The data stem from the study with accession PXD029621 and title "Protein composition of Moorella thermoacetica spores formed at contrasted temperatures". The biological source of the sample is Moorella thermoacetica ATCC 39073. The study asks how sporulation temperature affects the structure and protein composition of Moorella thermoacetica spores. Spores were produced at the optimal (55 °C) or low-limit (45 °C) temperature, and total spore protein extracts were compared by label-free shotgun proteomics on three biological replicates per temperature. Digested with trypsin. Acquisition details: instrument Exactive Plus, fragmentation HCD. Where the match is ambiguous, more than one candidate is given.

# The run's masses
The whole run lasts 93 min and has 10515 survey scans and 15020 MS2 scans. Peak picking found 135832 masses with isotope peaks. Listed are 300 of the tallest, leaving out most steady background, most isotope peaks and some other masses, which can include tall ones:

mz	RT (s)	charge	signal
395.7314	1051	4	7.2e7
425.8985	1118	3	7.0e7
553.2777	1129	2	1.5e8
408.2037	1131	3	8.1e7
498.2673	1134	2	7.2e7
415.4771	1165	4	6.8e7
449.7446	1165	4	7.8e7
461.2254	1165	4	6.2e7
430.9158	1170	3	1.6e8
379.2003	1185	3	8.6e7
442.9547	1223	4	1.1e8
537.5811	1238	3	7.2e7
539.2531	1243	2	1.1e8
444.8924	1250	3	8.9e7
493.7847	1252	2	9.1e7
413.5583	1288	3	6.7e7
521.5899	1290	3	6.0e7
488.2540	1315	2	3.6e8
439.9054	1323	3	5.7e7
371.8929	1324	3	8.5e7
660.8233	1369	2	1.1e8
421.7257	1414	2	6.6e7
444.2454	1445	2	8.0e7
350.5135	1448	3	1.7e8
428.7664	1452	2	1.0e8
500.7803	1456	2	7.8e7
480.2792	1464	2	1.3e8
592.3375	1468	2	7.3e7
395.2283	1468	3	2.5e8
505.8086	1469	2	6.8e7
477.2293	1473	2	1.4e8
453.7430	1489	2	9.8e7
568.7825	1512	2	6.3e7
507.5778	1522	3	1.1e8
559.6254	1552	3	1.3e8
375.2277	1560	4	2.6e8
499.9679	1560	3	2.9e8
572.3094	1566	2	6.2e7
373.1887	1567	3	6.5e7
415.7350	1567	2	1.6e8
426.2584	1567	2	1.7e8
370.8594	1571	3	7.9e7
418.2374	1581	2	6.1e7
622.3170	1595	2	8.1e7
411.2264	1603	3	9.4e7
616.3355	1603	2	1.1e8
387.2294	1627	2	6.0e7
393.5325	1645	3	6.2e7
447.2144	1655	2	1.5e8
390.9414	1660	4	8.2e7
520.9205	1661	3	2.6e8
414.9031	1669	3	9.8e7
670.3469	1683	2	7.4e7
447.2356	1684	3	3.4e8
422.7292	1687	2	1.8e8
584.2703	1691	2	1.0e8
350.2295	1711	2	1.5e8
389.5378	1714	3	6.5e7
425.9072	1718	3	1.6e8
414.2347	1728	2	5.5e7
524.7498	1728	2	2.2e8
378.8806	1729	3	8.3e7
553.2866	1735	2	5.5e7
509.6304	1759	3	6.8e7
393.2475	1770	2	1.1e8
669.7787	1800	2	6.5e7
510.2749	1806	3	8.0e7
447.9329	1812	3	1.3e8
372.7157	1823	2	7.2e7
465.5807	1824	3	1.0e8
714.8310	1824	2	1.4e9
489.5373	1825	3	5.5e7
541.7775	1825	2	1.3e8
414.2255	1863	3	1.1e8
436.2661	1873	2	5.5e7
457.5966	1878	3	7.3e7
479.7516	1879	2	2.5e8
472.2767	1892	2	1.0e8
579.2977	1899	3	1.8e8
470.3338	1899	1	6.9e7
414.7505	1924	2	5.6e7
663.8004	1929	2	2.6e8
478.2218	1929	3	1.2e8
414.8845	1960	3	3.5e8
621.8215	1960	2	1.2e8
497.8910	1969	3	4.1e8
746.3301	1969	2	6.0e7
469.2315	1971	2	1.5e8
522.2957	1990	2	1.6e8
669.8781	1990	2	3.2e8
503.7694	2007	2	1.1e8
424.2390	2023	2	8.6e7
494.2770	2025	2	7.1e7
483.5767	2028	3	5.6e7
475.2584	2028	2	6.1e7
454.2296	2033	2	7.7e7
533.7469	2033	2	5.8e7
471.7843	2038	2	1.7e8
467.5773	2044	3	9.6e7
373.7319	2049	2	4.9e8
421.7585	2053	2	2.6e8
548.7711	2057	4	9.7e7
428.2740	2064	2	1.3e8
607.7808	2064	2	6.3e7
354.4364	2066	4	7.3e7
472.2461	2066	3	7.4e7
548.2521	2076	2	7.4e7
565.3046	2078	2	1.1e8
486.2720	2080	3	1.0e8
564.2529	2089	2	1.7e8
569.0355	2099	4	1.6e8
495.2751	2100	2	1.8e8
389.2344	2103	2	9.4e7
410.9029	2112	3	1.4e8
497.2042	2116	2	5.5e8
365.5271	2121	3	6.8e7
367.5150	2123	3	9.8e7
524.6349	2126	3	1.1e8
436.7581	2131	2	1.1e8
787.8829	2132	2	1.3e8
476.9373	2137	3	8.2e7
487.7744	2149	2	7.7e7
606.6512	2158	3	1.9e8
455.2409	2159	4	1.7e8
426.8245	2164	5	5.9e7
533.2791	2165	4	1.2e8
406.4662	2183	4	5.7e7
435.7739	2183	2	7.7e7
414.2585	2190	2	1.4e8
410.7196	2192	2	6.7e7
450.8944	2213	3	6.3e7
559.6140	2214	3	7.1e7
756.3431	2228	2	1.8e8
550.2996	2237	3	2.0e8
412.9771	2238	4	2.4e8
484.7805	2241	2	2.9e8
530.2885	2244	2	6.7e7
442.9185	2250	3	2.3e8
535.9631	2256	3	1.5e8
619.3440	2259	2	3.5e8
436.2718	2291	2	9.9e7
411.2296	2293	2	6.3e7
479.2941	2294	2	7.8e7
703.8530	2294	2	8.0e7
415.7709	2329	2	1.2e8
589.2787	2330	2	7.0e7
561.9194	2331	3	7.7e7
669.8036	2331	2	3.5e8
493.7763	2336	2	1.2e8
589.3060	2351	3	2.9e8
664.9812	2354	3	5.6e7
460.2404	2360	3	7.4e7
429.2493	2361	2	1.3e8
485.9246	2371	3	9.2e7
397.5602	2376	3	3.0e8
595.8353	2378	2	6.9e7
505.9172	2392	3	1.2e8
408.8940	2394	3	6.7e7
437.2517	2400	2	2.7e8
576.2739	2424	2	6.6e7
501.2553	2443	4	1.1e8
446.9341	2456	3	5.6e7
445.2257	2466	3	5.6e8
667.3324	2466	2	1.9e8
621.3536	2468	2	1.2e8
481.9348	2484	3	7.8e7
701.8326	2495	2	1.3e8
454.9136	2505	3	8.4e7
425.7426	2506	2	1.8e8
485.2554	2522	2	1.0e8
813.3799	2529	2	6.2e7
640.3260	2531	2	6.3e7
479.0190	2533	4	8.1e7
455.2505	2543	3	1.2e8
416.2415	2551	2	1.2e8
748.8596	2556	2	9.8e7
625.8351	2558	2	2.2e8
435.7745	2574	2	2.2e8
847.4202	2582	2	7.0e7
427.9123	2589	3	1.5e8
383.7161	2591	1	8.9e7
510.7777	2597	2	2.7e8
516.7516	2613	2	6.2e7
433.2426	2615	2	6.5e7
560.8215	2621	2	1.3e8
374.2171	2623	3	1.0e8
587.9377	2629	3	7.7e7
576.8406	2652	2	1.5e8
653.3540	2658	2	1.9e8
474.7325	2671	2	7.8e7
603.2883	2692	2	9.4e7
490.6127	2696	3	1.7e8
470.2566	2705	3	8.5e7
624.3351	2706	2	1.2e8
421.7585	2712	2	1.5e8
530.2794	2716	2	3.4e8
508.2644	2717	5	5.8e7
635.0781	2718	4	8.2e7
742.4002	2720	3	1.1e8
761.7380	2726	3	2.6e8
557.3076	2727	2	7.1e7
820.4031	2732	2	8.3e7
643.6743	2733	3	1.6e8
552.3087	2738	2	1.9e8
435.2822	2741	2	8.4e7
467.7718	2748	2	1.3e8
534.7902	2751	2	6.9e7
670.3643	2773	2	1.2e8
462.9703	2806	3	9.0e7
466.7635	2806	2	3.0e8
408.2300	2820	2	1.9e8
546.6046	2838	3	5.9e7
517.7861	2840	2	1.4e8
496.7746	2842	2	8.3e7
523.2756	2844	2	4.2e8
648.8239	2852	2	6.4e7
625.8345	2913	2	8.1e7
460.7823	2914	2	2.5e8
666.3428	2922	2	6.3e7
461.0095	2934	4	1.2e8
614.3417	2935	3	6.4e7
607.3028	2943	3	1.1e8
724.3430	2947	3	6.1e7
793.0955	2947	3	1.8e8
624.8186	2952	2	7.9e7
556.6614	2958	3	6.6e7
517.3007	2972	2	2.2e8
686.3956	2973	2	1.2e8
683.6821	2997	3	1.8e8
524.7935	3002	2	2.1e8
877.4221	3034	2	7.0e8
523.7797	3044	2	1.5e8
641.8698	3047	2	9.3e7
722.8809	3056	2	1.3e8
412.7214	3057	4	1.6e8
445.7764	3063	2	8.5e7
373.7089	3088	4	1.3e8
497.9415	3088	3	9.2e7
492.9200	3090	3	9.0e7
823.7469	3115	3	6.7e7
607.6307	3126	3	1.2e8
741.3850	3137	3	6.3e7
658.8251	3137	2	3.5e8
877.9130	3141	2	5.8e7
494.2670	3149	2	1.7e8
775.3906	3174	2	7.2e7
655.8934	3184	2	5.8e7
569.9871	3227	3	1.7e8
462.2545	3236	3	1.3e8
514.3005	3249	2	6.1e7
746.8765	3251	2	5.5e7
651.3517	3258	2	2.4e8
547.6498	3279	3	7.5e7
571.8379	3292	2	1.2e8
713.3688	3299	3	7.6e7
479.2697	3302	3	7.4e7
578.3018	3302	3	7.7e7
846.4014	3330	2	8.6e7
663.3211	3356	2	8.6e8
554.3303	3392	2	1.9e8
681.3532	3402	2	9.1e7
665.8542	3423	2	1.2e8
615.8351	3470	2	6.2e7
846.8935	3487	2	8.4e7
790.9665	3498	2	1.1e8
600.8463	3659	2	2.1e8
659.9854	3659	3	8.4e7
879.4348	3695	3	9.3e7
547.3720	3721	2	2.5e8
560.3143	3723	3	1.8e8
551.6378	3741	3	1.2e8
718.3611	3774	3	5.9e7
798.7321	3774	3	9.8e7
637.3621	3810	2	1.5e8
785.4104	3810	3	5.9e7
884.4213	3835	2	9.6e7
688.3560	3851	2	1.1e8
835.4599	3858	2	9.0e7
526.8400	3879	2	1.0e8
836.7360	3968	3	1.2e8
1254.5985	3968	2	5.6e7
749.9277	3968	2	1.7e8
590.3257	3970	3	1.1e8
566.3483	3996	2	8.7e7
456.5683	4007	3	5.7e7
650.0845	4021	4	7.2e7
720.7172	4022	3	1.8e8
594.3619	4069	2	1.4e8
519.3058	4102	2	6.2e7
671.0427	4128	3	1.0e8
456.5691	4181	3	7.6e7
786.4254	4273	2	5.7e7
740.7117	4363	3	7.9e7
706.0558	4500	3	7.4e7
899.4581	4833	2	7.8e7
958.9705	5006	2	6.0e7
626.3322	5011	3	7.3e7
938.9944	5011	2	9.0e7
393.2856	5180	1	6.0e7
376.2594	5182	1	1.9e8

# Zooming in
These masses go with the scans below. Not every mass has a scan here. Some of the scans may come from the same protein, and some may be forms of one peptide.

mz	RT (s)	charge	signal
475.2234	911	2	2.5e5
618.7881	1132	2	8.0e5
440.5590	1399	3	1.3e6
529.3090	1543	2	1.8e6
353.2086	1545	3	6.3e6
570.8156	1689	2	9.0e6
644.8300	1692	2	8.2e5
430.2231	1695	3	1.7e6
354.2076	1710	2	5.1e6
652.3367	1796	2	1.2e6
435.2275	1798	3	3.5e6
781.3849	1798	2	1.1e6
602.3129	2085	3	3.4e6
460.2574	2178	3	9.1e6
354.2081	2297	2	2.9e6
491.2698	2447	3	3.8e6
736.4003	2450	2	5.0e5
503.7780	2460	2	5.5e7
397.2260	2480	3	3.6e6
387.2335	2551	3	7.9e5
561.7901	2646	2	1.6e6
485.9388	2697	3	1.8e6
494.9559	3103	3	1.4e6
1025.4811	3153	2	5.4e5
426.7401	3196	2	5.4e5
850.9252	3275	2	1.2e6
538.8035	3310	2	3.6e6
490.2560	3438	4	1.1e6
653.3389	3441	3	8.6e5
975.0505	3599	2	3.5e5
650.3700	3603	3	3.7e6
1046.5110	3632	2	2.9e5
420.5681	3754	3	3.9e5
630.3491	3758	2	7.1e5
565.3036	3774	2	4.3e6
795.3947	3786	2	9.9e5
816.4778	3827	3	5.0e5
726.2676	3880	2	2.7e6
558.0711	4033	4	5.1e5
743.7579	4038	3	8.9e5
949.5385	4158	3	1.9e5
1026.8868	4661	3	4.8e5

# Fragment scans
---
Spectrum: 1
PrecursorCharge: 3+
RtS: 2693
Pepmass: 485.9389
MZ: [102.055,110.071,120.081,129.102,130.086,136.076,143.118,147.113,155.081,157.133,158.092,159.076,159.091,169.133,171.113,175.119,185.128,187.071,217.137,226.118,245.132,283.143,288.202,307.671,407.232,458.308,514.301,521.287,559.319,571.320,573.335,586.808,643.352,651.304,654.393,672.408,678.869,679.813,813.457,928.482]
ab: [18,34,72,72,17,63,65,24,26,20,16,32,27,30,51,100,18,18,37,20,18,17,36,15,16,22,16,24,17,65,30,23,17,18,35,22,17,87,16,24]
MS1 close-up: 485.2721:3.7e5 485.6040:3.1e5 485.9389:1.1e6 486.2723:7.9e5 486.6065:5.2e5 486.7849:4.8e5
What each peak is: 102.055 Imm-E | 143.118 a2 | 158.092 y1-NH3 | 171.113 b2 | 175.119 y1 | 288.202 y2 | 407.232 y7++ | 514.301 y4 | 521.287 y9++ | 571.320 y5 | 586.808 y10++ | 643.352 b6 | 678.869 y12++ | 813.457 y7 | 928.482 y8
What it could be:
  VALMLDNKGPEIR [99%]
Protein: Pyruvate kinase (Moth_1867, Q2RHC2)

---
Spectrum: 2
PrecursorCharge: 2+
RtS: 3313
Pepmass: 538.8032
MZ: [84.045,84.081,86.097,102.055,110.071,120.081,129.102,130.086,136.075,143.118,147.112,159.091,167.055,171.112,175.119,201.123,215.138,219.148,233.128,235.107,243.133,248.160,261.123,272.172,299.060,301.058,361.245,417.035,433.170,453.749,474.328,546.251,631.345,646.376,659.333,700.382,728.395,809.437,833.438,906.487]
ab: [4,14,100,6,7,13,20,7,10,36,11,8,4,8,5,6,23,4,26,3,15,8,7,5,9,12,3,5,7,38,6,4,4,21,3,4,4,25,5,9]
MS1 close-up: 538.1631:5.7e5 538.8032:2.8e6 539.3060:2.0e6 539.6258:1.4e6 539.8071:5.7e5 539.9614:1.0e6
What each peak is: 84.081 Imm-K-NH3 | 86.097 Imm-L/I | 129.102 y1-H2O | 130.086 y1-NH3 | 136.075 Imm-Y | 143.118 a2 | 147.112 y1 | 171.112 b2 | 215.138 int LT | 233.128 int PY-CO | 248.160 y2 | 261.123 int PY | 361.245 y3 | 433.170 int PYGD | 453.749 y8++ | 474.328 y4 | 546.251 int PYGDL | 646.376 y6 | 809.437 y7 | 906.487 y8
What it could be:
  GLPYGDLLTK [99%]
Protein: Pyruvate kinase (Moth_1867, Q2RHC2)

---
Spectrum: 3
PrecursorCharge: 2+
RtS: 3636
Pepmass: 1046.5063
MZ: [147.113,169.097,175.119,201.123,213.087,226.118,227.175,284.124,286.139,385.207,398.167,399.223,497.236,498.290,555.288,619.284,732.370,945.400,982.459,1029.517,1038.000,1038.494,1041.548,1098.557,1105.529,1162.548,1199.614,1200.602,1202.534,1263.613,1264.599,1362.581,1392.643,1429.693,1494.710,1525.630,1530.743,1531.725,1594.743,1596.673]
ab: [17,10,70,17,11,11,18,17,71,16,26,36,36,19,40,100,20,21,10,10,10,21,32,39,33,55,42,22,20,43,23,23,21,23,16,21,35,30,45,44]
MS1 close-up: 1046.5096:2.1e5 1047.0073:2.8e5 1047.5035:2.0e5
What each peak is: 169.097 int PA | 175.119 y1 | 201.123 int VT | 227.175 int IL | 284.124 int GPE | 286.139 b3 | 399.223 b4 | 498.290 b5 | 555.288 y5-CH4SO | 619.284 y5 | 732.370 y6 | 1038.000 parent-NH3++ | 1038.494 parent-NH3++ 13C | 1098.557 y10-CH4SO | 1105.529 y9 | 1162.548 y10 | 1263.613 y11 | 1392.643 y12 | 1429.693 y13-CH4SO | 1530.743 y14-CH4SO | 1594.743 y14
What it could be:
  GDILVTTETGPEFLPAM[Oxidation]ER [85%]
  GDILVTTETGPEFLP[Oxidation]AMER [5%]
Protein: Pyruvate kinase (Moth_1867, Q2RHC2)

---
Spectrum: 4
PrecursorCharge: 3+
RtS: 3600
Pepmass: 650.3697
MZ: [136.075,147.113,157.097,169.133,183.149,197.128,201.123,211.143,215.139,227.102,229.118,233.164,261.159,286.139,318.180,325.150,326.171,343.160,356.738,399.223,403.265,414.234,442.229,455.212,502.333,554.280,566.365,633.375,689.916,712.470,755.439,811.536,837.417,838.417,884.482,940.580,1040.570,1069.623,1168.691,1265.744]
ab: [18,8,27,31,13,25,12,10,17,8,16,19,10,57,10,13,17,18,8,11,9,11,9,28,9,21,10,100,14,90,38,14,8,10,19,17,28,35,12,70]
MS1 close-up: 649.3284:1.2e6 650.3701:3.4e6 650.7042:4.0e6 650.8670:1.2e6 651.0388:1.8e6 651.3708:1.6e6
What each peak is: 147.113 y1 | 157.097 int GV | 169.133 int PV-CO | 183.149 int IP-CO | 197.128 int PV | 201.123 int DL-CO | 211.143 int IP | 229.118 int DL | 286.139 b3 | 325.150 b4-H2O | 326.171 int PVE | 343.160 b4 | 356.738 y6++ | 399.223 int LGVE | 403.265 y3 | 414.234 a5 | 442.229 b5 | 455.212 int PVEE | 502.333 y4 | 554.280 int PVEEV | 566.365 int PLVQK | 633.375 y11++ | 689.916 y12++ | 712.470 y6 | 811.536 y7 | 940.580 y8 | 1069.623 y9 | 1168.691 y10 | 1265.744 y11
What it could be:
  GDLGVEIPVEEVPLVQKK [99%]
Protein: Pyruvate kinase (Moth_1867, Q2RHC2)

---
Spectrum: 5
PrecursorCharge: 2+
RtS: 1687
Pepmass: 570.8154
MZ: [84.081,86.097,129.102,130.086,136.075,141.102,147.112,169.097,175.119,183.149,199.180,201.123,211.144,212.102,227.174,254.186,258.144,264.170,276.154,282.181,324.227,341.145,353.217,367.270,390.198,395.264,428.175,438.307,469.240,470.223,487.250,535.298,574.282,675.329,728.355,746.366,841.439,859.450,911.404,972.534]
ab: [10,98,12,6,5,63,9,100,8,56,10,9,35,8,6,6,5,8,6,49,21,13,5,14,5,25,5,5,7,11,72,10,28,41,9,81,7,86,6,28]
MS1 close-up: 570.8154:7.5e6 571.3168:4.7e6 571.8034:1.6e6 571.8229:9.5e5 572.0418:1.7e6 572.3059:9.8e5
What each peak is: 84.081 Imm-K-NH3 | 86.097 Imm-L/I | 129.102 y1-H2O | 130.086 y1-NH3 | 141.102 a2 | 147.112 y1 | 169.097 b2 | 183.149 int PI-CO | 199.180 int IL-CO | 211.144 int PI | 212.102 int PN | 227.174 int IL | 254.186 a3 | 258.144 y2-H2O | 264.170 b3-H2O | 276.154 y2 | 282.181 b3 | 324.227 int PIL | 341.145 int PNE | 367.270 a4 | 390.198 y3 | 395.264 b4 | 428.175 int SPNE | 469.240 y4-H2O | 470.223 y4-NH3 | 487.250 y4 | 535.298 y10++ | 574.282 y5 | 675.329 y6 | 728.355 y7-H2O | 746.366 y7 | 841.439 y8-H2O | 859.450 y8 | 972.534 y9
What it could be:
  APILATSPNEK [99%]
Protein: Pyruvate kinase (Moth_1867, Q2RHC2)

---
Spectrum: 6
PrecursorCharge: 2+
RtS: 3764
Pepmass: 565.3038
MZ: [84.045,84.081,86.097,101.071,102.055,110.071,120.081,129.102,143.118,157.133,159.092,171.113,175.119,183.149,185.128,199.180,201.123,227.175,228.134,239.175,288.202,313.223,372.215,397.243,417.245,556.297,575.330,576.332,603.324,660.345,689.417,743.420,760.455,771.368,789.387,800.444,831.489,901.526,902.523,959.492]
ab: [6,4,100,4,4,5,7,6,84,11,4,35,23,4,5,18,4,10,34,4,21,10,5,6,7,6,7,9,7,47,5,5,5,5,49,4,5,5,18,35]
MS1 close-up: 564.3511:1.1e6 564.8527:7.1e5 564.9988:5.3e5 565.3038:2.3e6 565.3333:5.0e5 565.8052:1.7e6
What each peak is: 84.045 Imm-E-H2O | 86.097 Imm-L/I | 102.055 Imm-E | 143.118 a2 | 159.092 Imm-W | 171.113 b2 | 175.119 y1 | 228.134 b3 | 288.202 y2 | 417.245 y3 | 556.297 parent-H2O++ | 603.324 y4 | 660.345 y5 | 789.387 y6 | 959.492 y8
What it could be:
  GLGLEGWELR [99%]
Protein: Pyridinium-3,5-bisthiocarboxylic acid mononucleotide nickel insertion protein (larC, Q2RFJ5)

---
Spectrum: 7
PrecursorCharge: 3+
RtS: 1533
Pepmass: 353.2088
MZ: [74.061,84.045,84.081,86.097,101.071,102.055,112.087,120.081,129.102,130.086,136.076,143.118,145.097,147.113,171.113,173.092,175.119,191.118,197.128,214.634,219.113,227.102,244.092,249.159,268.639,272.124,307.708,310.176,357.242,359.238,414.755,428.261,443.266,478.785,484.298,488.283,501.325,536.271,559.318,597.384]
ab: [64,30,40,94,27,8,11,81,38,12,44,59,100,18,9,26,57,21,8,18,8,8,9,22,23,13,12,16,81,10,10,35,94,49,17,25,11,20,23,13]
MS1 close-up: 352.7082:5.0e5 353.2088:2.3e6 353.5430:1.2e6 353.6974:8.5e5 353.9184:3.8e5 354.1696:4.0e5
What each peak is: 74.061 a1 | 86.097 Imm-L/I | 112.087 Imm-R-NH3 | 143.118 int AV-CO | 145.097 a2 | 171.113 int AV | 173.092 b2 | 175.119 y1 | 244.092 int AGD | 272.124 int GDV | 307.708 y5++ | 357.242 y6++ | 414.755 y7++ | 443.266 y8++ | 478.785 y9++ | 484.298 y4-NH3 | 501.325 y4 | 597.384 y5-NH3
What it could be:
  TAGDVLAVRR [99%]
Protein: Pyruvate kinase (Moth_1867, Q2RHC2)

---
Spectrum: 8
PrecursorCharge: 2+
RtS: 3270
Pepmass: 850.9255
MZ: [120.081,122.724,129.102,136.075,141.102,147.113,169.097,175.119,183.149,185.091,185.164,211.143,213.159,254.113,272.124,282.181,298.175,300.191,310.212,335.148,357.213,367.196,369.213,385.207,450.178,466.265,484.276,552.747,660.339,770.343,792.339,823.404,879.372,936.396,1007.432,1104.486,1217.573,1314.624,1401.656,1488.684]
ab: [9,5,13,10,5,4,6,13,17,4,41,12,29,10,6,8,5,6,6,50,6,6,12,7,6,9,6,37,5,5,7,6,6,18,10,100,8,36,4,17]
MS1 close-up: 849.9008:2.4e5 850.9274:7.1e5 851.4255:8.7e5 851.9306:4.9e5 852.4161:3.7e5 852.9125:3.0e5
What each peak is: 141.102 int PA-CO | 169.097 int PA | 175.119 y1 | 183.149 int PL-CO | 185.091 int SP | 185.164 a2 | 211.143 int PL | 213.159 b2 | 254.113 int SSP-H2O | 272.124 int SSP | 282.181 b3-H2O | 298.175 int SPL | 300.191 b3 | 335.148 y2 | 369.213 b4-H2O | 385.207 int ISSP | 450.178 y3 | 466.265 b5-H2O | 484.276 b5 | 552.747 y10++ | 792.339 y6 | 879.372 y7 | 936.396 y8 | 1007.432 y9 | 1104.486 y10 | 1217.573 y11 | 1314.624 y12 | 1401.656 y13 | 1488.684 y14
What it could be:
  VISSPLPAGSGWVDC[Carbamidomethyl]R [99%]
Protein: Pyridinium-3,5-bisthiocarboxylic acid mononucleotide nickel insertion protein (larC, Q2RFJ5)

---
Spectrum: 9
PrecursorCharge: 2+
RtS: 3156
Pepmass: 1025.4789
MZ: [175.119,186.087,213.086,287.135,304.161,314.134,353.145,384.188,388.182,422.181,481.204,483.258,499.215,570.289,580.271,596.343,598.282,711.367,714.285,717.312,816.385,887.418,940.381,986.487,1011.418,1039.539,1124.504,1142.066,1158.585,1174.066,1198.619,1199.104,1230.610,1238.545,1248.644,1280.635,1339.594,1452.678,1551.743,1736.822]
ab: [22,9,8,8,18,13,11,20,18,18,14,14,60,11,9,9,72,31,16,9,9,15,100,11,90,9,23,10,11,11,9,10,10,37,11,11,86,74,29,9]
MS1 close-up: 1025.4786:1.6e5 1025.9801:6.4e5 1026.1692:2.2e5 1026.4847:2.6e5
What each peak is: 175.119 y1 | 186.087 int GQ | 213.086 b2 | 287.135 int TGQ | 314.134 b3 | 353.145 b4-H2O | 384.188 int PTGQ | 422.181 y3 | 481.204 b5-H2O | 483.258 int PTGQV | 499.215 b5 | 570.289 a6 | 580.271 b6-H2O | 596.343 int PTGQVI | 598.282 b6 | 711.367 b7 | 714.285 y5 | 940.381 y7 | 1011.418 y8 | 1039.539 b10 | 1124.504 y9 | 1238.545 y10 | 1339.594 y11 | 1452.678 y12 | 1551.743 y13 | 1736.822 y15
What it could be:
  DPTGQVITNIAPEYESC[Carbamidomethyl]R [99%]
Protein: Pyridinium-3,5-bisthiocarboxylic acid mononucleotide nickel insertion protein (larC, Q2RFJ5)

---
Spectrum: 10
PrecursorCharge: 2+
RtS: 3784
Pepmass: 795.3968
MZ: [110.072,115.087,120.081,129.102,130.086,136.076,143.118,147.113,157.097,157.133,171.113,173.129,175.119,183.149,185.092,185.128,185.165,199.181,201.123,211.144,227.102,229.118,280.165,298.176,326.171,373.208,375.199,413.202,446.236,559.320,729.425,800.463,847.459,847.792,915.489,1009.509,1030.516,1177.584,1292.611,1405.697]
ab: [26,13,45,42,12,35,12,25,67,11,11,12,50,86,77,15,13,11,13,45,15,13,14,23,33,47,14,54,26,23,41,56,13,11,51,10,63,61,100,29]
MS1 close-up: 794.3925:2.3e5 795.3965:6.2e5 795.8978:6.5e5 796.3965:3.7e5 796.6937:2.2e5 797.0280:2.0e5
What each peak is: 120.081 Imm-F | 143.118 int GL-CO | 157.097 a2 | 157.133 int LA-CO | 171.113 int GL | 175.119 y1 | 183.149 int PI-CO | 185.092 b2 | 185.128 int LA | 201.123 int ID-CO | 211.144 int PI | 229.118 int ID | 280.165 b3-H2O | 298.176 b3 | 326.171 int PID | 375.199 y3 | 413.202 b4 | 446.236 y4 | 559.320 y5 | 729.425 y7 | 800.463 y8 | 915.489 y9 | 1030.516 y10 | 1177.584 y11 | 1292.611 y12 | 1405.697 y13
What it could be:
  SPIDFDDAGLLAAER [99%]
Protein: Cysteine--tRNA ligase (cysS, Q2RFM3)

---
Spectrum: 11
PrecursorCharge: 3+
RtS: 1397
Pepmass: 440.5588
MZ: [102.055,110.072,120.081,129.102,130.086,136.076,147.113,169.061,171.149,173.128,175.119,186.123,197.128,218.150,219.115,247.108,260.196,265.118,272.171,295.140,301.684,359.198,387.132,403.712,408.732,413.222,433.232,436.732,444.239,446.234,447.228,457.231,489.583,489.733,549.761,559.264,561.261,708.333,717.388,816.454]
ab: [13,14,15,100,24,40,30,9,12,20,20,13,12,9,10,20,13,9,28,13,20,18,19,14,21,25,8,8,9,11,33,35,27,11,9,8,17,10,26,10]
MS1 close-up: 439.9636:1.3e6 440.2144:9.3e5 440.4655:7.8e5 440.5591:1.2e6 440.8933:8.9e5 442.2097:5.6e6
What each peak is: 102.055 Imm-E | 129.102 y1-H2O | 130.086 y1-NH3 | 147.113 y1 | 260.196 y2 | 301.684 y5++ | 359.198 y6++ | 408.732 y7++ | 717.388 y6 | 816.454 y7
What it could be:
  DGAM[Oxidation]IVDGREIK [90%]
Protein: Glyceraldehyde-3-phosphate dehydrogenase (gap, A0A1J5NZJ5, Neomoorella thermoacetica)

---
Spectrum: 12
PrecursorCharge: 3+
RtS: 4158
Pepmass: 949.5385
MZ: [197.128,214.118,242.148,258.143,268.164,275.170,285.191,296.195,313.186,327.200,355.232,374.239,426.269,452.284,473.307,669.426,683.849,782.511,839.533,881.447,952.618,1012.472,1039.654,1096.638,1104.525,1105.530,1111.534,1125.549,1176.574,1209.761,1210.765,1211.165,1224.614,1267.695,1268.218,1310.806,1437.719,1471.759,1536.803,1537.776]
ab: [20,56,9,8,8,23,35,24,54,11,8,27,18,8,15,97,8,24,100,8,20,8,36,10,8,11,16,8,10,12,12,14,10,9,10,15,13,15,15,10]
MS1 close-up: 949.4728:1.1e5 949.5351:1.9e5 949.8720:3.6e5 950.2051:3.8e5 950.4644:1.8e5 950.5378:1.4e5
What each peak is: 197.128 int PV | 214.118 b3 | 242.148 int AAV | 258.143 y3-NH3 | 268.164 int GIP | 275.170 y3 | 285.191 a4 | 296.195 int PVV | 313.186 b4 | 327.200 int VVGA | 355.232 int AAVI | 374.239 y4 | 426.269 b5 | 452.284 int PVVVG | 473.307 y5 | 669.426 y7 | 683.849 b15++ | 782.511 y8 | 839.533 y9 | 952.618 y10 | 1039.654 y11 | 1209.761 y13 | 1210.765 y13 13C | 1211.165 y26++ | 1310.806 y14 | 1437.719 b16 | 1536.803 b17
What it could be:
  AAAVITETGGLSSHAAVTGLSLGIPVVVGAK [99%]
Protein: Pyruvate kinase (Moth_1867, Q2RHC2)

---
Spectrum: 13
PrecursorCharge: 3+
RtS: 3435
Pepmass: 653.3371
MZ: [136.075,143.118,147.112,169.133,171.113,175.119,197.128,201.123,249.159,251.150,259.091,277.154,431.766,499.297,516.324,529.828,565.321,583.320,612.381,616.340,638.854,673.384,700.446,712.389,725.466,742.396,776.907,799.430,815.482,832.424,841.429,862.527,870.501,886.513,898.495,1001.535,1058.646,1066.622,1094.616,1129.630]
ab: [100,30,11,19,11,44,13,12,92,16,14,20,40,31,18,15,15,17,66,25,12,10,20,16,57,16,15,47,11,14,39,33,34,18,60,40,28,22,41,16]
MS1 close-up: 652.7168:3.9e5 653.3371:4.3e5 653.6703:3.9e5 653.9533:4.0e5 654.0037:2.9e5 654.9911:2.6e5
What each peak is: 136.075 Imm-Y | 175.119 y1 | 249.159 a2 | 259.091 int EE | 277.154 b2 | 499.297 y4-NH3 | 516.324 y4 | 565.321 y10++ | 612.381 y5-NH3 | 638.854 y11++ | 700.446 y6 | 712.389 y12++ | 776.907 y13++ | 832.424 y14-H2O++ | 841.429 y14++ | 886.513 y8 | 1001.535 y9 | 1129.630 y10
What it could be:
  YIEEFFKDADALNVKR [99%]
Protein: Cysteine--tRNA ligase (cysS, Q2RFM3)
Likely also present: RLEELTGVPVHLIAVGPR, charge 3, m/z 652.72; its peaks: 725.466 y7 | 799.430 b7 | 862.527 y8 | 898.495 b8 | 1058.646 y10 | 1094.616 b10

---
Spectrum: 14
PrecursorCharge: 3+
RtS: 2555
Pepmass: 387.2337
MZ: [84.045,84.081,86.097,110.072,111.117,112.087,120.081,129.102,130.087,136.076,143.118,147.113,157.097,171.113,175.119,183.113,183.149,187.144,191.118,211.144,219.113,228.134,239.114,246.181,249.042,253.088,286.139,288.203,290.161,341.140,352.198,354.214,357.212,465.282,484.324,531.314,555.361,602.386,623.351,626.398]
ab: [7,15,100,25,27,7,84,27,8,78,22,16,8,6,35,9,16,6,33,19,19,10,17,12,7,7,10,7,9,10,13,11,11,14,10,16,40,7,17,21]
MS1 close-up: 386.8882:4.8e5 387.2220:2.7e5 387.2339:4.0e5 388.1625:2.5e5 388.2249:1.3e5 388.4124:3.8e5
What each peak is: 84.045 Imm-E-H2O | 84.081 Imm-K-NH3 | 86.097 Imm-L/I | 110.072 Imm-H | 129.102 y1-H2O | 130.087 y1-NH3 | 147.113 y1 | 228.134 b2 | 623.351 y5
What it could be:
  INPLVPELHK [70%]
Protein: Threonylcarbamoyl-AMP synthase (Moth_2395, Q2RFW2), if the peptide is right

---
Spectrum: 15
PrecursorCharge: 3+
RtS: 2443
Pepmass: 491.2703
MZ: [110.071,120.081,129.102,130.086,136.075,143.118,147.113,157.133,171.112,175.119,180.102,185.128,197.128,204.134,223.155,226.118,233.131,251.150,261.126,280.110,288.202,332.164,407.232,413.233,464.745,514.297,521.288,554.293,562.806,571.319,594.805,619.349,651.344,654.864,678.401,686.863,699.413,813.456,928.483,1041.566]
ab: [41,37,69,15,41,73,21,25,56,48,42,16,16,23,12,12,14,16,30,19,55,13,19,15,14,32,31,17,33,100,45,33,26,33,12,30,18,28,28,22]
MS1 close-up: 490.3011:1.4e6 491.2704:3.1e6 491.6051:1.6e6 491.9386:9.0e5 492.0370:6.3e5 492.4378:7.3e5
Compared with scan 1, this peptide measures about 15.99 Da heavier. Shared peaks include that scan's y1, y2, y4, y5, y7, y7++, y8 and y9++. Shifted by that mass, divided by the ion's charge: that scan's y10++ to 594.805, y12++ to 686.863.
What each peak is: 143.118 a2 | 157.133 int AL-CO | 171.112 b2 | 175.119 y1 | 185.128 int AL | 233.131 int LM[Oxidation]-CO | 261.126 int LM[Oxidation] | 288.202 y2 | 332.164 int ALM[Oxidation] | 407.232 y7++ | 464.745 y8++ | 514.297 y4 | 521.288 y9++ | 554.293 y5-NH3 | 562.806 y10-CH4SO++ | 571.319 y5 | 594.805 y10++ | 619.349 y11-CH4SO++ | 651.344 y11++ | 654.864 y12-CH4SO++ | 686.863 y12++ | 699.413 y6 | 813.456 y7 | 928.483 y8 | 1041.566 y9
What it could be:
  VALM[Oxidation]LDNKGPEIR [99%]
Protein: Pyruvate kinase (Moth_1867, Q2RHC2)

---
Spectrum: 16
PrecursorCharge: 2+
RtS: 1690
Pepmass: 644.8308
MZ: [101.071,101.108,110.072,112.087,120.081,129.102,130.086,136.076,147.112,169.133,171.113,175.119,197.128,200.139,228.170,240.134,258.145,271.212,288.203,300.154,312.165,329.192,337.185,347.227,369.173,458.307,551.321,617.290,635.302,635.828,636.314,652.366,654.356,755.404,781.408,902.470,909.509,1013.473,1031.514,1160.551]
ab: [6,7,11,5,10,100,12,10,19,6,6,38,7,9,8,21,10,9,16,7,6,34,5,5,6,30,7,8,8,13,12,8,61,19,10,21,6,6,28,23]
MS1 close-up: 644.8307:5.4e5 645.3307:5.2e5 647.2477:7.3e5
What each peak is: 101.108 a1 | 112.087 Imm-R-NH3 | 120.081 Imm-F | 169.133 int PV-CO | 175.119 y1 | 197.128 int PV | 240.134 b2-H2O | 258.145 b2 | 312.165 y3-NH3 | 329.192 y3 | 369.173 b3-H2O | 617.290 b5-H2O | 635.302 b5 | 635.828 parent-H2O++ | 636.314 parent-NH3++ | 654.356 y6 | 755.404 y7 | 902.470 y8 | 1031.514 y9 | 1160.551 y10
What it could be:
  KEEFTPVEPGR [99%]
Protein: Cysteine--tRNA ligase (cysS, Q2RFM3)

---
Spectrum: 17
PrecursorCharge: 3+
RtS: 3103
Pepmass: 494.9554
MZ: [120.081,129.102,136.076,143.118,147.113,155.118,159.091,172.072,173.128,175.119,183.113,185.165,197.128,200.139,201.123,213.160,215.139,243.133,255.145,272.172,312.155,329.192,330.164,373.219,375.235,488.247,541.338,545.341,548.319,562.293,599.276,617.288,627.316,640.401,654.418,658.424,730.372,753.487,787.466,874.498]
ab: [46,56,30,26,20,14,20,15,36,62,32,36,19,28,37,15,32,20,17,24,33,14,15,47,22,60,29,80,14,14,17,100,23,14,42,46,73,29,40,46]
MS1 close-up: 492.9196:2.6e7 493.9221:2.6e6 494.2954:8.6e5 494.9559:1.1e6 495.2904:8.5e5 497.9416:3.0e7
What each peak is: 175.119 y1 | 255.145 y2-NH3 | 272.172 y2 | 373.219 y3 | 488.247 y4 | 541.338 b5 | 599.276 y5-H2O | 617.288 y5 | 654.418 b6 | 730.372 y6 | 753.487 b7
What it could be:
  LKELGIVLEDTPR [98%]
Protein: Cysteine--tRNA ligase (cysS, Q2RFM3)

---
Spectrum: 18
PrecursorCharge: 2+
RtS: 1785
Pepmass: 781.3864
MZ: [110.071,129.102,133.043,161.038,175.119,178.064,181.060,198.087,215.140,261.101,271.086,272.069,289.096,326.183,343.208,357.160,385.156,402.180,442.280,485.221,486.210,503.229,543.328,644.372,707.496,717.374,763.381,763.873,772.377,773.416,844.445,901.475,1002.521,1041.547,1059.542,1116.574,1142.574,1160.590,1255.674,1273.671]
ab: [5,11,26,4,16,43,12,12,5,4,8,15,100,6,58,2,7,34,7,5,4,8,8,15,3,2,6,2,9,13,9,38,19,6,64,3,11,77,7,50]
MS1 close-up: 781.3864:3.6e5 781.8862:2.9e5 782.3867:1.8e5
What each peak is: 133.043 a1 | 175.119 y1 | 215.140 int LT | 261.101 a2 | 271.086 b2-H2O | 272.069 b2-NH3 | 289.096 b2 | 326.183 y3-NH3 | 343.208 y3 | 385.156 b3-NH3 | 402.180 b3 | 442.280 y4 | 485.221 b4-H2O | 503.229 b4 | 543.328 y5 | 644.372 y6 | 772.377 parent-H2O++ | 773.416 y7 | 844.445 y8 | 901.475 y9 | 1002.521 y10 | 1059.542 y11 | 1142.574 y12-H2O | 1160.590 y12 | 1255.674 y13-H2O | 1273.671 y13
What it could be:
  C[Carbamidomethyl]QLTGTGAETTVPAR [99%]
Protein: Cysteine--tRNA ligase (cysS, Q2RFM3)

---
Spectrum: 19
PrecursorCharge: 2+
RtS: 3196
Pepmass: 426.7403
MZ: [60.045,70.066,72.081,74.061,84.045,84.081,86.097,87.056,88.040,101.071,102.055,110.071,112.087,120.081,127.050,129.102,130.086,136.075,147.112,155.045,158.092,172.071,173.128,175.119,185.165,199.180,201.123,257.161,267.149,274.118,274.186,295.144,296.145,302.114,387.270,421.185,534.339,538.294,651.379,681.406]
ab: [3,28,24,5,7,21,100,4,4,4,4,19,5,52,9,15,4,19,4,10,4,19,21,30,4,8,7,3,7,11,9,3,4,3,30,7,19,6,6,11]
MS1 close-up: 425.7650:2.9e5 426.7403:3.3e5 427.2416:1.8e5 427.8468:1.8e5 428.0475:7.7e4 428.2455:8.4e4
What each peak is: 72.081 Imm-V | 86.097 Imm-L/I | 87.056 Imm-N | 112.087 Imm-R-NH3 | 120.081 Imm-F | 155.045 b2-NH3 | 158.092 y1-NH3 | 172.071 b2 | 175.119 y1 | 257.161 y2-NH3 | 267.149 int FF-CO | 274.186 y2 | 295.144 int FF | 302.114 b3-NH3 | 387.270 y3 | 534.339 y4 | 681.406 y5
What it could be:
  GNFFLVR [99%]
Protein: Cysteine--tRNA ligase (cysS, Q2RFM3)

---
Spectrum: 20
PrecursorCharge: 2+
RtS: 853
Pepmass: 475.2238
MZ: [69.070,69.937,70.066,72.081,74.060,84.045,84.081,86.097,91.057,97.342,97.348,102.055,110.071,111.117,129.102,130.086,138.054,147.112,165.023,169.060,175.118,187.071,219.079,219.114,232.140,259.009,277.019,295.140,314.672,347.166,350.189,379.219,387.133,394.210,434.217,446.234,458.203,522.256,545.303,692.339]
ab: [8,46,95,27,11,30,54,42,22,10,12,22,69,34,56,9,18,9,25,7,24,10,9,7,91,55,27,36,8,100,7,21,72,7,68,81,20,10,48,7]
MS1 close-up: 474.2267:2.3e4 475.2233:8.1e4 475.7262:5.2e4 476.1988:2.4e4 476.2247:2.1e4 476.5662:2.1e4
What each peak is: 72.081 Imm-V | 86.097 Imm-L/I | 175.118 y1 | 232.140 y2 | 347.166 y3 | 446.234 y4
What it could be:
  DGAM[Oxidation]IVDGR [70%]
Protein: Glyceraldehyde-3-phosphate dehydrogenase (gap, A0A1J5NZJ5, Neomoorella thermoacetica), if the peptide is right

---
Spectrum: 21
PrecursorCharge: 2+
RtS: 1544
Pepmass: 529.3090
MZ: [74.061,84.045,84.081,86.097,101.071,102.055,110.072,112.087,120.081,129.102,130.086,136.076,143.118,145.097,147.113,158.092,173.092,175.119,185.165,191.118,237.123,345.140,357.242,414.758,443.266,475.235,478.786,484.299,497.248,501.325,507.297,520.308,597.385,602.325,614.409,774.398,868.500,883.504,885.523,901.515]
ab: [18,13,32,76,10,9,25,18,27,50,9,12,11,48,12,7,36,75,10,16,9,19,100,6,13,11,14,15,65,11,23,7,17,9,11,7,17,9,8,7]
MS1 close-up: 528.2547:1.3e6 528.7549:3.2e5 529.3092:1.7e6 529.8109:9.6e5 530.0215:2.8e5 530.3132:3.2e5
The same neutral mass as scan 7, at another charge and at about the same time. Recurring here: scan 7's b2, y1, y4, y6++, y7++, y8++ and y9++.
What each peak is: 74.061 a1 | 86.097 Imm-L/I | 112.087 Imm-R-NH3 | 145.097 a2 | 158.092 y1-NH3 | 173.092 b2 | 175.119 y1 | 345.140 b4 | 357.242 y6++ | 414.758 y7++ | 443.266 y8++ | 478.786 y9++ | 484.299 y4-NH3 | 501.325 y4 | 520.308 parent-H2O++ | 597.385 y5-NH3 | 614.409 y5 | 868.500 y8-NH3 | 883.504 b9 | 885.523 y8
What it could be:
  TAGDVLAVRR [99%]
Protein: Pyruvate kinase (Moth_1867, Q2RHC2)

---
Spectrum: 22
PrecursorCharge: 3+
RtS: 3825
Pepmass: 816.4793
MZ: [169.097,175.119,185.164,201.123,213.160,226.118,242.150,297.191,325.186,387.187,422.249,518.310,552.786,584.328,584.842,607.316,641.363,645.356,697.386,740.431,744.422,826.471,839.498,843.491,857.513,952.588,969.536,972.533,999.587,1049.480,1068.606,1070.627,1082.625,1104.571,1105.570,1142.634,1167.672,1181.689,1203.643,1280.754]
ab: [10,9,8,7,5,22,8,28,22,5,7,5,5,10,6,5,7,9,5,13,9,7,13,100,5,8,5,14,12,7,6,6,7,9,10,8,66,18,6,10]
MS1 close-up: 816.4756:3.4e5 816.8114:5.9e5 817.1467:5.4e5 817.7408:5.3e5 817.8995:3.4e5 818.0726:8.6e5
What each peak is: 169.097 int PA | 185.164 int LV-CO | 213.160 int LV | 226.118 int PAG | 325.186 int AGVP | 422.249 y8++ | 518.310 b10-H2O++ | 641.363 b6 | 740.431 b7 | 744.422 b16-H2O++ | 826.471 y8-NH3 | 839.498 b8 | 843.491 y8 | 952.588 b9 | 972.533 b21-NH3++ | 999.587 y10 | 1070.627 y11 | 1142.634 b24-NH3++ | 1167.672 y12 | 1181.689 b12 | 1280.754 b13
What it could be:
  VKQGDLVVITAGVPAGVPGTTNLLK [90%]
Protein: Pyruvate kinase (Moth_1867, Q2RHC2)

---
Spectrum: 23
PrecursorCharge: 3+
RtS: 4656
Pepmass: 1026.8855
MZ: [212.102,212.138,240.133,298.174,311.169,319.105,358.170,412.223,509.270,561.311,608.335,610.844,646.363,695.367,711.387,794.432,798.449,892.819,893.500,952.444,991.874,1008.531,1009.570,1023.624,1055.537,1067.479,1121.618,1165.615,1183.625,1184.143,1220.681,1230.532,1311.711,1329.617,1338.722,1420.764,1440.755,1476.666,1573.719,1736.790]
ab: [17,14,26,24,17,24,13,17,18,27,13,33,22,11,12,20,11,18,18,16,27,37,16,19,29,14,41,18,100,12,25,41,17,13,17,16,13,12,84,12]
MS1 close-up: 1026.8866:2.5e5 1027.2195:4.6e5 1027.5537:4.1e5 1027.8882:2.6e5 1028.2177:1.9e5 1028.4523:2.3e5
What each peak is: 298.174 b3 | 311.169 int PNV | 509.270 b5 | 608.335 b6 | 695.367 b7 | 794.432 b8 | 893.500 b9 | 1008.531 b10 | 1121.618 b11 | 1183.625 y23-H2O++ | 1220.681 b12 | 1420.764 b14
What it could be:
  PVTPNVSVVDLVAELEKPATVEGINAAM[Oxidation]KA [60%]
  VPTPNVSVVDLVAELEKPATVEGINAAM[Oxidation]KA [15%]

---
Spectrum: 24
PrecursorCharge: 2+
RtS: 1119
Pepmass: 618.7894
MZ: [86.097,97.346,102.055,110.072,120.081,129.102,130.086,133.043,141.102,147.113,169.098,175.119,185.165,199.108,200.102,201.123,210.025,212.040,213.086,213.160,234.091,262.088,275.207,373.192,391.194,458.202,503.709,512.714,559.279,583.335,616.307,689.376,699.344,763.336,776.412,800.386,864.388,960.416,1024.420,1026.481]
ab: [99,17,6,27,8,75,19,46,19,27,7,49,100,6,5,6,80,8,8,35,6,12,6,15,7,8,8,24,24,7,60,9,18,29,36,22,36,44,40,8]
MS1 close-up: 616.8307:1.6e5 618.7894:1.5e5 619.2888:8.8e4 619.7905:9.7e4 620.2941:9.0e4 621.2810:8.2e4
What each peak is: 86.097 Imm-L/I | 102.055 Imm-E | 133.043 Imm-C(cam) | 141.102 int PA-CO | 169.098 int PA | 175.119 y1 | 185.165 a2 | 213.160 b2 | 234.091 int C[Carbamidomethyl]T-CO | 262.088 int C[Carbamidomethyl]T | 373.192 b3 | 391.194 y3 | 503.709 y9-H2O++ | 512.714 y9++ | 559.279 y5 | 616.307 y6 | 699.344 y7-CH4SO | 763.336 y7 | 800.386 y8-CH4SO | 864.388 y8 | 960.416 y9-CH4SO | 1024.420 y9
What it could be:
  IVC[Carbamidomethyl]TM[Oxidation]GPASER [99%]
Protein: Pyruvate kinase (Moth_1867, Q2RHC2)

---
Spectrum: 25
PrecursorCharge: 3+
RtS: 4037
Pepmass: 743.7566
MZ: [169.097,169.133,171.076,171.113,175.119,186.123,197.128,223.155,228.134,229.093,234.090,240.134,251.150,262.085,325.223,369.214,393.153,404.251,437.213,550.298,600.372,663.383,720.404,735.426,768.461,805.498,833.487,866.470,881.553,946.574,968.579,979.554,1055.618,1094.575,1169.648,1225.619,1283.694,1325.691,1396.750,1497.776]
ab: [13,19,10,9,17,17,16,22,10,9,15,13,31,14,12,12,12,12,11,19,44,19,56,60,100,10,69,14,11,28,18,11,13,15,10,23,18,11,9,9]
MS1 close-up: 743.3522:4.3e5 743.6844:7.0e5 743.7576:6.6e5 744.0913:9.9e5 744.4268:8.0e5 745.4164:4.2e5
What each peak is: 169.097 int PA | 169.133 int PV-CO | 171.113 int LG | 197.128 int PV | 223.155 a2 | 228.134 int IN | 229.093 int NN | 251.150 b2 | 325.223 int PVK | 369.214 int SLPA | 404.251 y3 | 437.213 b4 | 550.298 b5 | 600.372 y5 | 663.383 b6 | 720.404 b7 | 768.461 y7 | 805.498 a8 | 833.487 b8 | 881.553 y8 | 946.574 b9 | 968.579 y9 | 1055.618 y10 | 1169.648 y11 | 1283.694 y12
What it could be:
  HLADILGLINNSSLPAPVKEK [99%]
Protein: Pyridinium-3,5-bisthiocarboxylic acid mononucleotide nickel insertion protein (larC, Q2RFJ5)
Likely also present: C[Carbamidomethyl]TGGC[Carbamidomethyl]PVTAVMDLMPHQVVR, charge 3, m/z 743.35; its peaks: 175.119 y1 | 262.085 b2 | 735.426 y6 | 866.470 y7 | 979.554 y8 | 1094.575 y9 | 1225.619 y10

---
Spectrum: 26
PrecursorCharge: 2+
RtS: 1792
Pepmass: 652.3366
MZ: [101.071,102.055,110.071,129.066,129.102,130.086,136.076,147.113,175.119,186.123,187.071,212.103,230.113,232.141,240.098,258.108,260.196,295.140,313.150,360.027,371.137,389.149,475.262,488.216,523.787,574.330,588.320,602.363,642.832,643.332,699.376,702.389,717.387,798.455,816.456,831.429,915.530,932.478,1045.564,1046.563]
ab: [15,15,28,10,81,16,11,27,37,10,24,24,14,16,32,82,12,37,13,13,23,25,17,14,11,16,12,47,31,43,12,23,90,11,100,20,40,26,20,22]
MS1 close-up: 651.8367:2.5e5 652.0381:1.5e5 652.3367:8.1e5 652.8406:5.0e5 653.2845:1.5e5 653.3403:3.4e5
Against scan 11, the neutral mass is about 16.00 Da lighter. Shared peaks include scan 11's y1, y2, y6 and y7.
What each peak is: 102.055 Imm-E | 129.102 y1-H2O | 130.086 y1-NH3 | 147.113 y1 | 260.196 y2 | 488.216 b5 | 602.363 y5 | 643.332 parent-H2O++ | 699.376 y6-H2O | 717.387 y6 | 816.456 y7
What it could be:
  DGAMIVDGREIK [90%]
Protein: Glyceraldehyde-3-phosphate dehydrogenase (gap, A0A1J5NZJ5, Neomoorella thermoacetica)

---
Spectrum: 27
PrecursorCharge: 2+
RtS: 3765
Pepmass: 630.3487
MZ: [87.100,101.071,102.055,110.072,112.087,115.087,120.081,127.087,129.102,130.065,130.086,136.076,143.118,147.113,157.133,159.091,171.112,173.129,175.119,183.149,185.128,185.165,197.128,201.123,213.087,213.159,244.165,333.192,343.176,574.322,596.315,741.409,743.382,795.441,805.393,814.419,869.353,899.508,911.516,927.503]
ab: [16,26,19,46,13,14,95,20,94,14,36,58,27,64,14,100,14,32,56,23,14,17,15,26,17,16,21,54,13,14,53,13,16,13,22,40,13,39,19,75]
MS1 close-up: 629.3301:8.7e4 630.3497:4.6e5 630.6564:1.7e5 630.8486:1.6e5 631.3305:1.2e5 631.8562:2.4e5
What each peak is: 112.087 Imm-R-NH3 | 120.081 Imm-F | 129.102 y1-H2O | 130.086 y1-NH3 | 147.113 y1 | 157.133 int AL-CO | 159.091 Imm-W | 185.128 int AL | 333.192 y2 | 596.315 b5 | 743.382 b6 | 814.419 b7 | 899.508 a8 | 927.503 b8
What it could be:
  RNPLDFALWK [99%]
Protein: Cysteine--tRNA ligase (cysS, Q2RFM3)

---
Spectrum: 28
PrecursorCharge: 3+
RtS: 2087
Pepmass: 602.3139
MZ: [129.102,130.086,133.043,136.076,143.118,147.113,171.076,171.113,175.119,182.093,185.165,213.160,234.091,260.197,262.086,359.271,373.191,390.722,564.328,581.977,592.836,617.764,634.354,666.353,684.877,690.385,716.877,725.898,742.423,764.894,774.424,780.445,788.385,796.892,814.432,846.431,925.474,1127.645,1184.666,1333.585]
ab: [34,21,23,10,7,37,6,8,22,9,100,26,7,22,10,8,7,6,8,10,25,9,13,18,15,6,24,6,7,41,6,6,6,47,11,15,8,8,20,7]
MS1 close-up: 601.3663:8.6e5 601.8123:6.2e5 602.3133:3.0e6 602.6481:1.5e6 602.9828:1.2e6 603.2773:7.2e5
Compared with scan 24, this peptide measures about 568.36 Da heavier. Recurring here: scan 24's b2 and b3. Shifted by that mass, divided by the ion's charge: that scan's y5 to 1127.645 (y10 here), y6 to 1184.666 (y11 here), y9++ to 796.892 (y14++ here).
What each peak is: 129.102 y1-H2O | 130.086 y1-NH3 | 133.043 Imm-C(cam) | 147.113 y1 | 185.165 a2 | 213.160 b2 | 234.091 int C[Carbamidomethyl]T-CO | 260.197 y2 | 262.086 int C[Carbamidomethyl]T | 373.191 b3 | 564.328 y10++ | 592.836 y11++ | 634.354 y12-CH4SO++ | 666.353 y12++ | 684.877 y13-CH4SO++ | 716.877 y13++ | 764.894 y14-CH4SO++ | 788.385 y14-NH3++ | 796.892 y14++ | 814.432 y15-CH4SO++ | 846.431 y15++ | 1127.645 y10 | 1184.666 y11
What it could be:
  IVC[Carbamidomethyl]TM[Oxidation]GPASERVEVIK [99%]
Protein: Pyruvate kinase (Moth_1867, Q2RHC2)

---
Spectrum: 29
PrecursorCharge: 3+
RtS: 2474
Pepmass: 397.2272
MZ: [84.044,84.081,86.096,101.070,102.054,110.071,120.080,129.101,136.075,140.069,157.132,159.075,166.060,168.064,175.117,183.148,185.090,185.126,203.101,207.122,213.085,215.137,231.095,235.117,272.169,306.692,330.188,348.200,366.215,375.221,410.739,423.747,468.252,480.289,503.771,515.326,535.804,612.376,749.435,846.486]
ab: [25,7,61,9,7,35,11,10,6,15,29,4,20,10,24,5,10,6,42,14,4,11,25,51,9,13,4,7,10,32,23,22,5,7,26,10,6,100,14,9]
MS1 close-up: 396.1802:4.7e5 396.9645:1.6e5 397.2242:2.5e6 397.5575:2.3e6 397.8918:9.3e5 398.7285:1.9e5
What each peak is: 84.044 Imm-E-H2O | 86.096 Imm-L/I | 102.054 Imm-E | 110.071 Imm-H | 175.117 y1 | 203.101 a2 | 207.122 int PH-CO | 213.085 b2-H2O | 231.095 b2 | 235.117 int PH | 306.692 y5++ | 348.200 int LPH | 375.221 y6++ | 423.747 y7++ | 480.289 y8++ | 515.326 y4 | 535.804 y9-H2O++ | 612.376 y5 | 749.435 y6 | 846.486 y7
What it could be:
  TELPHPNLLR [99%]
Protein: Pyridinium-3,5-bisthiocarboxylic acid mononucleotide nickel insertion protein (larC, Q2RFJ5)

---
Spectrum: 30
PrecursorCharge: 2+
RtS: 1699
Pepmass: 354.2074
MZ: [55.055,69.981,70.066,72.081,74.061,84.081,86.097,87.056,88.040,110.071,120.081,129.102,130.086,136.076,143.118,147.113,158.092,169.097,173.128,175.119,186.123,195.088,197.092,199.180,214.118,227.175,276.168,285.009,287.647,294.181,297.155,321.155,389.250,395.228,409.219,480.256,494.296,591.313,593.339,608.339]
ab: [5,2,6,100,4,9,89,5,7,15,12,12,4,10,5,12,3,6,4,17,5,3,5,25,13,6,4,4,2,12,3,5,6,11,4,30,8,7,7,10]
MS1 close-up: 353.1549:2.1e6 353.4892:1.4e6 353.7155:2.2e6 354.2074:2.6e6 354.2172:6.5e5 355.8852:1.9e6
What each peak is: 72.081 Imm-V | 84.081 Imm-K-NH3 | 86.097 Imm-L/I | 120.081 Imm-F | 129.102 y1-H2O | 130.086 y1-NH3 | 147.113 y1 | 173.128 a2 | 214.118 int VGG | 276.168 y2-H2O | 294.181 y2
What it could be:
  LSVGGFK [75%]
Protein: DNA recombination-mediator protein A (Maut_02228, A0AAC9HJ10, Neomoorella thermoacetica), if the peptide is right

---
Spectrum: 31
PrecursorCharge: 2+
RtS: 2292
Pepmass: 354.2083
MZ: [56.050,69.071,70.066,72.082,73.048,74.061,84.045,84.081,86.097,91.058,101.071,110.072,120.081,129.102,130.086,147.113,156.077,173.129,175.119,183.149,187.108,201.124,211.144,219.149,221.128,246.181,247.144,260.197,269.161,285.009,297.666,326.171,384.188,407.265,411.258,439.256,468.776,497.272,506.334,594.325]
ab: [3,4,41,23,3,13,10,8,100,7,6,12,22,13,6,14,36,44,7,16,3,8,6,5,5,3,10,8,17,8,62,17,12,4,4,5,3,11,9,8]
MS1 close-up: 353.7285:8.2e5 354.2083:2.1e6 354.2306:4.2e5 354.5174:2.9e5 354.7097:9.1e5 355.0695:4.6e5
What each peak is: 72.082 Imm-V | 84.081 Imm-K-NH3 | 86.097 Imm-L/I | 120.081 Imm-F | 129.102 y1-H2O | 130.086 y1-NH3 | 147.113 y1 | 173.129 a2 | 187.108 int SV | 201.124 b2 | 297.666 y6++ | 594.325 y6
What it could be:
  LSVGGFK [75%]
Protein: DNA recombination-mediator protein A (Maut_02228, A0AAC9HJ10, Neomoorella thermoacetica), if the peptide is right

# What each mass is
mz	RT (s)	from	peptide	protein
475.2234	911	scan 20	DGAM[Oxidation]IVDGR (uncertain)	gap, if the peptide is right
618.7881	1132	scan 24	IVC[Carbamidomethyl]TM[Oxidation]GPASER	Pyruvate kinase (Q2RHC2)
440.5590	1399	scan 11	DGAM[Oxidation]IVDGREIK	gap
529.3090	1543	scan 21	TAGDVLAVRR	Pyruvate kinase (Q2RHC2)
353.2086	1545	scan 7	TAGDVLAVRR	Pyruvate kinase (Q2RHC2)
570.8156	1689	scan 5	APILATSPNEK	Pyruvate kinase (Q2RHC2)
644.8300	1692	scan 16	KEEFTPVEPGR	cysS
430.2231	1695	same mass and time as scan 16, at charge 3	KEEFTPVEPGR	cysS
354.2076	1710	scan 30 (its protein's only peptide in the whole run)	LSVGGFK (uncertain)	DNA recombination-mediator protein A (A0AAC9HJ10), if the peptide is right (rests on one peptide)
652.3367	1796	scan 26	DGAMIVDGREIK	gap
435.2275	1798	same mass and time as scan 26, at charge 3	DGAMIVDGREIK	gap
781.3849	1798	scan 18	C[Carbamidomethyl]QLTGTGAETTVPAR	cysS
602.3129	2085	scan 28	IVC[Carbamidomethyl]TM[Oxidation]GPASERVEVIK	Pyruvate kinase (Q2RHC2)
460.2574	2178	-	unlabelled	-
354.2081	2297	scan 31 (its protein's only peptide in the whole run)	LSVGGFK (uncertain)	DNA recombination-mediator protein A (A0AAC9HJ10), if the peptide is right (rests on one peptide)
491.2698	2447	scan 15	VALM[Oxidation]LDNKGPEIR	Pyruvate kinase (Q2RHC2)
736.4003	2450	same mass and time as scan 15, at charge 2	VALM[Oxidation]LDNKGPEIR	Pyruvate kinase (Q2RHC2)
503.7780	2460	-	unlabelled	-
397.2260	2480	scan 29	TELPHPNLLR	larC
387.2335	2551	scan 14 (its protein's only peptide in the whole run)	INPLVPELHK (uncertain)	Threonylcarbamoyl-AMP synthase (Q2RFW2), if the peptide is right (rests on one peptide)
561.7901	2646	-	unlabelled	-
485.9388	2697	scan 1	VALMLDNKGPEIR	Pyruvate kinase (Q2RHC2)
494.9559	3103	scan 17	LKELGIVLEDTPR	cysS
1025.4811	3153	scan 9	DPTGQVITNIAPEYESC[Carbamidomethyl]R	larC
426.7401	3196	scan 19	GNFFLVR	cysS
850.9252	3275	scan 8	VISSPLPAGSGWVDC[Carbamidomethyl]R	larC
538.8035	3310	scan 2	GLPYGDLLTK	Pyruvate kinase (Q2RHC2)
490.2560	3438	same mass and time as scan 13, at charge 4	YIEEFFKDADALNVKR	cysS
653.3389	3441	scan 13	YIEEFFKDADALNVKR	cysS
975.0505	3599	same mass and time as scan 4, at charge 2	GDLGVEIPVEEVPLVQKK	Pyruvate kinase (Q2RHC2)
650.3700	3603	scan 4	GDLGVEIPVEEVPLVQKK	Pyruvate kinase (Q2RHC2)
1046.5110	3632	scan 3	GDILVTTETGPEFLPAM[Oxidation]ER (site uncertain)	Pyruvate kinase (Q2RHC2)
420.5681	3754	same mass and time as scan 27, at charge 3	RNPLDFALWK	cysS
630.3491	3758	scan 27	RNPLDFALWK	cysS
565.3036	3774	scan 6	GLGLEGWELR	larC
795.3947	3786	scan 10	SPIDFDDAGLLAAER	cysS
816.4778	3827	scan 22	VKQGDLVVITAGVPAGVPGTTNLLK	Pyruvate kinase (Q2RHC2)
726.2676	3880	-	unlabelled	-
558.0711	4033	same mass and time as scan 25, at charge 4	HLADILGLINNSSLPAPVKEK	larC
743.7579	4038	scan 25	HLADILGLINNSSLPAPVKEK	larC
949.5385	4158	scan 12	AAAVITETGGLSSHAAVTGLSLGIPVVVGAK	Pyruvate kinase (Q2RHC2)
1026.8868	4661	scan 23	PVTPNVSVVDLVAELEKPATVEGINAAM[Oxidation]KA (uncertain)	-

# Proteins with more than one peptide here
- Scans 1, 2, 3, 4, 5, 7, 12, 15, 21, 22, 24 and 28: 10 peptides of Pyruvate kinase (Moth_1867, Q2RHC2). These scans cover residues 6-21, 61-73, 193-202, 241-258, 334-343, 392-402, 441-465 and 504-553 of its 582 residues.
- Scans 6, 8, 9, 25 and 29: 5 peptides of Pyridinium-3,5-bisthiocarboxylic acid mononucleotide nickel insertion protein (larC, Q2RFJ5). These scans cover residues 37-46, 72-92, 144-159, 222-231 and 352-369 of its 396 residues.
- Scans 10, 13, 16, 17, 18, 19 and 27: 7 peptides of Cysteine--tRNA ligase (cysS, Q2RFM3). These scans cover residues 11-21, 91-106, 174-183, 270-276, 298-312, 329-343 and 457-469 of its 476 residues.